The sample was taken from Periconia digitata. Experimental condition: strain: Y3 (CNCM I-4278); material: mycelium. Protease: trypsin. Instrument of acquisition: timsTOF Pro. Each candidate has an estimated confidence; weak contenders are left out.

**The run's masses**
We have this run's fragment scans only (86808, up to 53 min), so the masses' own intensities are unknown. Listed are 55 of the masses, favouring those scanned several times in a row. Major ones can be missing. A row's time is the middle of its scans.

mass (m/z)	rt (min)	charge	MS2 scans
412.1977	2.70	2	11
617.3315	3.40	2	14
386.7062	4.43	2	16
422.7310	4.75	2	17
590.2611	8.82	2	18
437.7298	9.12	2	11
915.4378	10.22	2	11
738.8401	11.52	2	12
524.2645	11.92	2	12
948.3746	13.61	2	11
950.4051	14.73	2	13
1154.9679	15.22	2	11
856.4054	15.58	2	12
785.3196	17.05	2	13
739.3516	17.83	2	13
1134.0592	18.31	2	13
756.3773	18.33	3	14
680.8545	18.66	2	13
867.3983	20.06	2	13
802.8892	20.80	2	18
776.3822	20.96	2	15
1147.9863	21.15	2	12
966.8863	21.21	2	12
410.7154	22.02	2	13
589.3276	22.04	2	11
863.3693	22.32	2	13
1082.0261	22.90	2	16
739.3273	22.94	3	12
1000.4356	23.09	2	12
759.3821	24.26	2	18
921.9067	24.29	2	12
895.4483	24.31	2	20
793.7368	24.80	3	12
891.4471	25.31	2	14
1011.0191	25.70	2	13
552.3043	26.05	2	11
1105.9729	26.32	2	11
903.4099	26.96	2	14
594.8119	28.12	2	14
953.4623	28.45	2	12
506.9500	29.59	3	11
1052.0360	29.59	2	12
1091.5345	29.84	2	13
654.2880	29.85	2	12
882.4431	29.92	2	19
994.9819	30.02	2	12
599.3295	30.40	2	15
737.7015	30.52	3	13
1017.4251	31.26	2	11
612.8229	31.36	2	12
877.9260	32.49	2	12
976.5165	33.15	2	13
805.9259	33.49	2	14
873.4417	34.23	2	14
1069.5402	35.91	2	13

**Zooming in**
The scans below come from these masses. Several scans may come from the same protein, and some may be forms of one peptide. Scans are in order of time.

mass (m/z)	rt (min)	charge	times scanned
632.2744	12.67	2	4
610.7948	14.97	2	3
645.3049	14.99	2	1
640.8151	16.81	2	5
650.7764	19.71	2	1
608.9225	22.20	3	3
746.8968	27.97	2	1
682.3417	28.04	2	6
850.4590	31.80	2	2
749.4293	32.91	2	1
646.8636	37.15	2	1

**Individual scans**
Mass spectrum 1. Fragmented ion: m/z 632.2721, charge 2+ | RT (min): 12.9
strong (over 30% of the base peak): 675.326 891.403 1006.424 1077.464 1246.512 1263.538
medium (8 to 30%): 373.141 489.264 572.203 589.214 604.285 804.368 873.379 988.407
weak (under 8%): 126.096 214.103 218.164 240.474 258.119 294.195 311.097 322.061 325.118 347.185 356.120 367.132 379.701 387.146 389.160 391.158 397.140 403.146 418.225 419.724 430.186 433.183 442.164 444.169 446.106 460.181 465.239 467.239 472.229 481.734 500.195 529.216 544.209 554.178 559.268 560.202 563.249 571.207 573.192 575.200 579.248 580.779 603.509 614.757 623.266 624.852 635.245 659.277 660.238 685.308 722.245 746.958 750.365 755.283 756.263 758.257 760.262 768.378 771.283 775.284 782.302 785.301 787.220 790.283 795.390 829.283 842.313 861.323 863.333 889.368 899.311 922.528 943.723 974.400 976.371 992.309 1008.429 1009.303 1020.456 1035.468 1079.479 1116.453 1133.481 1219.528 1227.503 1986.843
Suggested sequence: WADSEADAAEAK (prob. 99%)
From: cyclin-dependent kinase (PDIGIT_LOCUS13657, A0A9W4UT40)
Annotated peaks: y3 = 347.185, y4 = 418.225, y5 = 489.264, y6 = 604.285, y7 = 675.326, y8 = 804.368, y9 = 891.403, y10 = 1006.424, y11 = 1077.464, b2 = 258.119, b3 = 373.141, b4 = 460.181, b5 = 589.214, b7 = 775.284, y5-NH3 = 472.229, y9-H2O = 873.379, y10-H2O = 988.407, b4-H2O = 442.164, b5-H2O = 571.207, precursor-H2O^2 = 623.266, precursor = 1263.538, int(EADA) = 387.146, int(ADSE) = 403.146

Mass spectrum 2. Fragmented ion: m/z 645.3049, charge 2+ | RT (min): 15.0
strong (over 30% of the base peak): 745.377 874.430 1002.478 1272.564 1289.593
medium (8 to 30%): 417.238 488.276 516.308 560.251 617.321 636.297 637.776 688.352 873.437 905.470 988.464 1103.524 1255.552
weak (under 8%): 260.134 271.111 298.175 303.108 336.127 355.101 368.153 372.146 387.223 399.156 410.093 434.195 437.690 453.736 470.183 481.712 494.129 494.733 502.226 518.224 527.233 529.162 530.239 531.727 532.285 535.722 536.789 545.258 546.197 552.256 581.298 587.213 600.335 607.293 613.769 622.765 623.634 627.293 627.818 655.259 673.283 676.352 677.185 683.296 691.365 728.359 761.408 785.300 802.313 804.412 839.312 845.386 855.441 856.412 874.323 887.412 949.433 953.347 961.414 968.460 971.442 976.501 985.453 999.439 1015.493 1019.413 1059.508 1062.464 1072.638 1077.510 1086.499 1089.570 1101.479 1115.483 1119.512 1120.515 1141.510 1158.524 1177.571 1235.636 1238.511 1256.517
Suggested sequence: WTEQQEALER (prob. 99%)
From: Amino acid transporter transmembrane domain-containing protein (PDIGIT_LOCUS15174, A0A9W4XSI0)
Annotated peaks: y3 = 417.238, y4 = 488.276, y5 = 617.321, y6 = 745.377, y7 = 873.437, y8 = 1002.478, y9 = 1103.524, y9^2 = 552.256, b5 = 673.283, b9 = 1115.483, y6-NH3 = 728.359, y7-NH3 = 856.412, y8-NH3 = 985.453, y9-NH3 = 1086.499, b3-H2O = 399.156, b6-NH3 = 785.300, a2 = 260.134, precursor-H2O^2 = 636.297, precursor = 1289.593
Further peaks fit a co-eluting peptide: GNMNEGGDVLER/2 at m/z 645.78, with b3 = 303.108, y4 = 516.308, y6 = 688.352, b9 = 874.323, y9 = 988.464

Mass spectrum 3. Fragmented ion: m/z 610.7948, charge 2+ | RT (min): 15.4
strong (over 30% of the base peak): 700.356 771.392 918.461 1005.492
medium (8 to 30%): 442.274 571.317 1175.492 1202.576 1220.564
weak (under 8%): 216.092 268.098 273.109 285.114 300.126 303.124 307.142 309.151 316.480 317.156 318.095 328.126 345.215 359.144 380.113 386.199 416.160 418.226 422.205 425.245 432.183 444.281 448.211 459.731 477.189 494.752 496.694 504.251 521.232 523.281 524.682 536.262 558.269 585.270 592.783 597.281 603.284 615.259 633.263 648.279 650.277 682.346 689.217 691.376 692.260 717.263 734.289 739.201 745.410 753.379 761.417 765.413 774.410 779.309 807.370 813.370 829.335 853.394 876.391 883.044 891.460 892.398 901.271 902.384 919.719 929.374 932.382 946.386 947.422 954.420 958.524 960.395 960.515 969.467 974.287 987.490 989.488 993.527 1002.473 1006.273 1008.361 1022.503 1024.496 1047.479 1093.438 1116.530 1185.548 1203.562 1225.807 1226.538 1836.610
Suggested sequence: SQSFAEEPAVR (prob. 99%)
From: Amino acid transporter transmembrane domain-containing protein (PDIGIT_LOCUS15174, A0A9W4XSI0)
Annotated peaks: y3 = 345.215, y4 = 442.274, y5 = 571.317, y6 = 700.356, y7 = 771.392, y7^2 = 386.199, y8 = 918.461, y8^2 = 459.731, y9 = 1005.492, b2 = 216.092, b3 = 303.124, b5 = 521.232, b6 = 650.277, b7 = 779.309, y4-NH3 = 425.245, y6-H2O = 682.346, y7-H2O = 753.379, y9-H2O = 987.490, y10-NH3 = 1116.530, y10-H2O^2 = 558.269, b3-H2O = 285.114, b4-H2O = 432.183

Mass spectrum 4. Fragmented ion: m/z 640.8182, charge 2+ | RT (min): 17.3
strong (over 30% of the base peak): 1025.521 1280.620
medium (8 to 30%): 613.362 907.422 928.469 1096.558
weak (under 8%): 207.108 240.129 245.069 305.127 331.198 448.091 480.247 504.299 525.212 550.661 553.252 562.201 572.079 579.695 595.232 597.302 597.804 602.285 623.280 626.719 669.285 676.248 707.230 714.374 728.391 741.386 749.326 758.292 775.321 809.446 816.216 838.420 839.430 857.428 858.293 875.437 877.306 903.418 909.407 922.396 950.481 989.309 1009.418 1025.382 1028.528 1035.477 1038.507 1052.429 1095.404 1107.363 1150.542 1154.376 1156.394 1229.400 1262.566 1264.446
Suggested sequence: SPAPAEDPEIVR (prob. 99%)
From: Amino acid transporter transmembrane domain-containing protein (PDIGIT_LOCUS15174, A0A9W4XSI0)
Annotated peaks: y5 = 613.362, y6 = 728.391, y7 = 857.428, y8 = 928.469, y9 = 1025.521, y10 = 1096.558, y11^2 = 597.302, b6 = 553.252, y7-H2O = 839.430

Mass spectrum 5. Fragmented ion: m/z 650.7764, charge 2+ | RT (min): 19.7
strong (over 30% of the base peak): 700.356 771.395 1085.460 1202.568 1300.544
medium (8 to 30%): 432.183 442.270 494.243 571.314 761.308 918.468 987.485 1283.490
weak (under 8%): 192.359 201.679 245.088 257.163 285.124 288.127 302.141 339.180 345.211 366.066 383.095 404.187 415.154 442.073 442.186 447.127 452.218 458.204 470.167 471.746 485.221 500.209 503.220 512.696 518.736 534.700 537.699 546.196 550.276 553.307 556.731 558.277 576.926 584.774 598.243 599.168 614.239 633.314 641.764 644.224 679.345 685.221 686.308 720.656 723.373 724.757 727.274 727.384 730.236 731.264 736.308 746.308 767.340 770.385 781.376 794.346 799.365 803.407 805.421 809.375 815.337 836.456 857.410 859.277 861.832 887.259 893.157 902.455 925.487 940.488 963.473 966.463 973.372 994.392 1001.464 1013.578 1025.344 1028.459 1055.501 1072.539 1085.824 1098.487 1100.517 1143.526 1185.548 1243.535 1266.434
Compared with scan 3, the neutral mass is about 79.96 Da heavier. Shared peaks include scan 3's y4, y5, y6, y7 and y8. Shifted by that mass: scan 3's b3 to 383.095, b6 to 730.236, b7 to 859.277, y9 to 1085.460.
Suggested sequence: SQS(+79.97)FAEEPAVR (prob. 99%)
From: Amino acid transporter transmembrane domain-containing protein (PDIGIT_LOCUS15174, A0A9W4XSI0)
Annotated peaks: y4 = 442.270, y5 = 571.314, y6 = 700.356, y7 = 771.395, y8 = 918.468, y9 = 1085.460, b3 = 383.095, b6 = 730.236, b7 = 859.277, y2-NH3 = 257.163, y5-H2O = 553.307, y9-H3PO4 = 987.485, y9-H3PO4^2 = 494.243, y10-H3PO4^2 = 558.277, b3-NH3 = 366.066, b4-H3PO4 = 432.183, b5-H3PO4 = 503.220, b7-H3PO4 = 761.308, b10-H3PO4 = 1028.459, precursor-H2O^2 = 641.764, precursor = 1300.544

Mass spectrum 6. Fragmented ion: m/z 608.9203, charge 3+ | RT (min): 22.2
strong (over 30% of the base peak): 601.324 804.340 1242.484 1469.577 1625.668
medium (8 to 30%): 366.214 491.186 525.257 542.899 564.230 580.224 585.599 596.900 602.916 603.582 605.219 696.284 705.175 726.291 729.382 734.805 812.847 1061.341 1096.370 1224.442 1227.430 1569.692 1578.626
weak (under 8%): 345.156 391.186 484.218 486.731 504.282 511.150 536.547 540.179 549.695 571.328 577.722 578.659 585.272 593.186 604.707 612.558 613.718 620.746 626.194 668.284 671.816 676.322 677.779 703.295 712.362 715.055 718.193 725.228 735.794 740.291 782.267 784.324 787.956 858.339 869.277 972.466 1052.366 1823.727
Suggested sequence: unassigned

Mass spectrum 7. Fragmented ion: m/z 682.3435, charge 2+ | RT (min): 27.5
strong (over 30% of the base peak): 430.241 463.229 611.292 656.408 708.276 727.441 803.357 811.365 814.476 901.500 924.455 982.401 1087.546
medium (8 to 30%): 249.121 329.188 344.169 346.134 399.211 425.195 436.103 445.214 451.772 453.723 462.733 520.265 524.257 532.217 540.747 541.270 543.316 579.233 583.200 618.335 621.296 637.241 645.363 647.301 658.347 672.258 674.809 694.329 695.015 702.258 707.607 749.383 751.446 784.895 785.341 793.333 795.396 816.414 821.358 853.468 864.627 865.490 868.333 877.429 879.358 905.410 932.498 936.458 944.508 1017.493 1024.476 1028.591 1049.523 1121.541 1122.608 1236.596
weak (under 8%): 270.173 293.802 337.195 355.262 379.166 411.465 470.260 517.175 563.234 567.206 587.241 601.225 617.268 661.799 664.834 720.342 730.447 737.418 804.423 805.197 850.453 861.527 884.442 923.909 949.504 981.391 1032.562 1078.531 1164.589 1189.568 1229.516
Suggested sequence: EFGESSALLTPGR (prob. 99%)
From: Amino acid transporter transmembrane domain-containing protein (PDIGIT_LOCUS15174, A0A9W4XSI0)
Annotated peaks: y3 = 329.188, y4 = 430.241, y5 = 543.316, y6 = 656.408, y7 = 727.441, y8 = 814.476, y9 = 901.500, y11 = 1087.546, b6 = 637.241, b7 = 708.276, b8 = 821.358, b12 = 1189.568, b8-H2O = 803.357, b10-H2O = 1017.493, a2 = 249.121

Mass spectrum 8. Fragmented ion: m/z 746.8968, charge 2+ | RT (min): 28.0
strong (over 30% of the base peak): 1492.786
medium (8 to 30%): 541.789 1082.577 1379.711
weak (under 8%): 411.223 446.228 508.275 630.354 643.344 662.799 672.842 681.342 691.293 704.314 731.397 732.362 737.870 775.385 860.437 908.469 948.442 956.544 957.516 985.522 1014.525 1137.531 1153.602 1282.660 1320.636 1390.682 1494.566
Suggested sequence: LPEAPPLTEQEIR (prob. 99%)
From: Symplekin/Pta1 N-terminal domain-containing protein (PDIGIT_LOCUS5514, A0A9W4UBV4)
Annotated peaks: y6 = 775.385, y8 = 985.522, y9 = 1082.577, y9^2 = 541.789, y10 = 1153.602, y11 = 1282.660, y12 = 1379.711, b4 = 411.223, b5 = 508.275, y12-H2O^2 = 681.342, precursor = 1492.786

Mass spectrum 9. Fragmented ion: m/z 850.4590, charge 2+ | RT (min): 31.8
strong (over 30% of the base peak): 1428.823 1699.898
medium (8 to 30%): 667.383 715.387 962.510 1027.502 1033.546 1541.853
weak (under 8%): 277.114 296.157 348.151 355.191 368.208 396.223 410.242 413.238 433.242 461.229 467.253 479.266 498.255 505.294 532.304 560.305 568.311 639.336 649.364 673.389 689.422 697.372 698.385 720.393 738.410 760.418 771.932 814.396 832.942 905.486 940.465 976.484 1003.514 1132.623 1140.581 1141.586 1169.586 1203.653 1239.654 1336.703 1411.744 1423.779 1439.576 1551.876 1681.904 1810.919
Suggested sequence: ASLPQAVAGESALSSALK (prob. 90%)
From: Amino acid transporter transmembrane domain-containing protein (PDIGIT_LOCUS15174, A0A9W4XSI0)
Annotated peaks: y5 = 505.294, y7 = 689.422, y9 = 905.486, y10 = 962.510, y11 = 1033.546, y12 = 1132.623, y13 = 1203.653, y16 = 1541.853, b6 = 568.311, b7 = 667.383, b8 = 738.410, y15-NH3 = 1411.744, b5-H2O = 479.266, b7-H2O = 649.364, b8-H2O = 720.393, int(PQAV) = 396.223

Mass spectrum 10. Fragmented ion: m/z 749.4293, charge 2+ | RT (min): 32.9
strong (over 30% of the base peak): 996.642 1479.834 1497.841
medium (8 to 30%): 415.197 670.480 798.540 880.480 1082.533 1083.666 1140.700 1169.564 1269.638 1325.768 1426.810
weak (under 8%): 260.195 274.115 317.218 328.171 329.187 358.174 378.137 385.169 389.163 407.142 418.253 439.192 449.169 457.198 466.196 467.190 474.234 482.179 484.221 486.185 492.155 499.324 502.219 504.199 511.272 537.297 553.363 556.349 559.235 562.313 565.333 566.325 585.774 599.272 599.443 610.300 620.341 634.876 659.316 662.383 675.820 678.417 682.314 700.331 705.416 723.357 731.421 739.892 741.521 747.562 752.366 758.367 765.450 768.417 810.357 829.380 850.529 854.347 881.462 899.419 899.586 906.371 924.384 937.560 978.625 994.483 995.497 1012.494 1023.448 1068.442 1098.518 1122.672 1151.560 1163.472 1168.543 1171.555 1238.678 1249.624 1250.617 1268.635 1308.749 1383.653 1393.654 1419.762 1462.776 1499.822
Suggested sequence: ATGQGSPTGAALLLLK (prob. 99%)
From: Amino acid transporter transmembrane domain-containing protein (PDIGIT_LOCUS15174, A0A9W4XSI0)
Annotated peaks: y2 = 260.195, y5 = 599.443, y6 = 670.480, y7 = 741.521, y8 = 798.540, y9 = 899.586, y10 = 996.642, y11 = 1083.666, y12 = 1140.700, y13^2 = 634.876, y14 = 1325.768, y15 = 1426.810, b4 = 358.174, b5 = 415.197, b6 = 502.219, b7 = 599.272, b8 = 700.331, b11 = 899.419, b12 = 1012.494, b14 = 1238.678, y10-H2O = 978.625, y12-H2O = 1122.672, y14-NH3 = 1308.749, y15-NH3^2 = 705.416, b6-H2O = 484.221, b8-H2O = 682.314, b10-H2O = 810.357, b12-H2O = 994.483, b12-NH3 = 995.497
Further peaks fit a co-eluting peptide: LDVSSDDSIFTAVK/2 at m/z 748.87, with y3 = 317.218, y5 = 565.333, y6 = 678.417, y7 = 765.450, y10 = 1082.533, y11 = 1169.564, y12 = 1268.635, y13 = 1383.653

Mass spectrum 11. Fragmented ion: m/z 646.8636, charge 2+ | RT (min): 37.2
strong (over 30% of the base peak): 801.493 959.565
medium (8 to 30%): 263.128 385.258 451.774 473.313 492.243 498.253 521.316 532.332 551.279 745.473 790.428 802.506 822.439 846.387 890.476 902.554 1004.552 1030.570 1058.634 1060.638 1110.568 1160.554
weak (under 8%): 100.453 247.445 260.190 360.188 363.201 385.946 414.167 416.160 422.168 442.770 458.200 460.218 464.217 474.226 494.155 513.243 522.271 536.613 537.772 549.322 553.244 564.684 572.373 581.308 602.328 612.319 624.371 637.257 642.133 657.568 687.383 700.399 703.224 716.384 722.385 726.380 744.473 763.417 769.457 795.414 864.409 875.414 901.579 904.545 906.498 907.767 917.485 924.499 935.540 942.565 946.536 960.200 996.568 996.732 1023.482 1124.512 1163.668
Suggested sequence: SFVGTGVLFLPR (prob. 99%)
From: Amino acid transporter transmembrane domain-containing protein (PDIGIT_LOCUS15174, A0A9W4XSI0)
Annotated peaks: y3 = 385.258, y4 = 532.332, y6 = 744.473, y7 = 801.493, y8 = 902.554, y8^2 = 451.774, y9 = 959.565, y10 = 1058.634, b5 = 492.243, y8-H2O^2 = 442.770, y10-NH3^2 = 521.316, b5-H2O = 474.226, b9-H2O = 890.476, int(VLFL) = 473.313

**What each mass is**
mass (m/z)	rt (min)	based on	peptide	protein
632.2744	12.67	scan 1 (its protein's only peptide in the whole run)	WADSEADAAEAK	cyclin-dependent kinase (A0A9W4UT40) (rests on one peptide)
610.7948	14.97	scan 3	SQSFAEEPAVR	Amino acid transporter transmembrane domain-containing protein (A0A9W4XSI0)
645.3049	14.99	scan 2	WTEQQEALER	Amino acid transporter transmembrane domain-containing protein (A0A9W4XSI0)
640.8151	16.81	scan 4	SPAPAEDPEIVR	Amino acid transporter transmembrane domain-containing protein (A0A9W4XSI0)
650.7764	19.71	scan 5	SQS(+79.97)FAEEPAVR	Amino acid transporter transmembrane domain-containing protein (A0A9W4XSI0)
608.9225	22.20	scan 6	unlabelled	-
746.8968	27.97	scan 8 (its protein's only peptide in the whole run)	LPEAPPLTEQEIR	Symplekin/Pta1 N-terminal domain-containing protein (A0A9W4UBV4) (rests on one peptide)
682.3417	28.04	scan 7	EFGESSALLTPGR	Amino acid transporter transmembrane domain-containing protein (A0A9W4XSI0)
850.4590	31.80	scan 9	ASLPQAVAGESALSSALK	Amino acid transporter transmembrane domain-containing protein (A0A9W4XSI0)
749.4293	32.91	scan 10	ATGQGSPTGAALLLLK	Amino acid transporter transmembrane domain-containing protein (A0A9W4XSI0)
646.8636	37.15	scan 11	SFVGTGVLFLPR	Amino acid transporter transmembrane domain-containing protein (A0A9W4XSI0)

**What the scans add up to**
- Scans 2, 3, 4, 5, 7, 9, 10 and 11: 7 peptides of Amino acid transporter transmembrane domain-containing protein (PDIGIT_LOCUS15174, A0A9W4XSI0). These scans cover residues 74-91, 134-145, 205-214, 220-230, 329-341 and 349-376 of its 752 residues.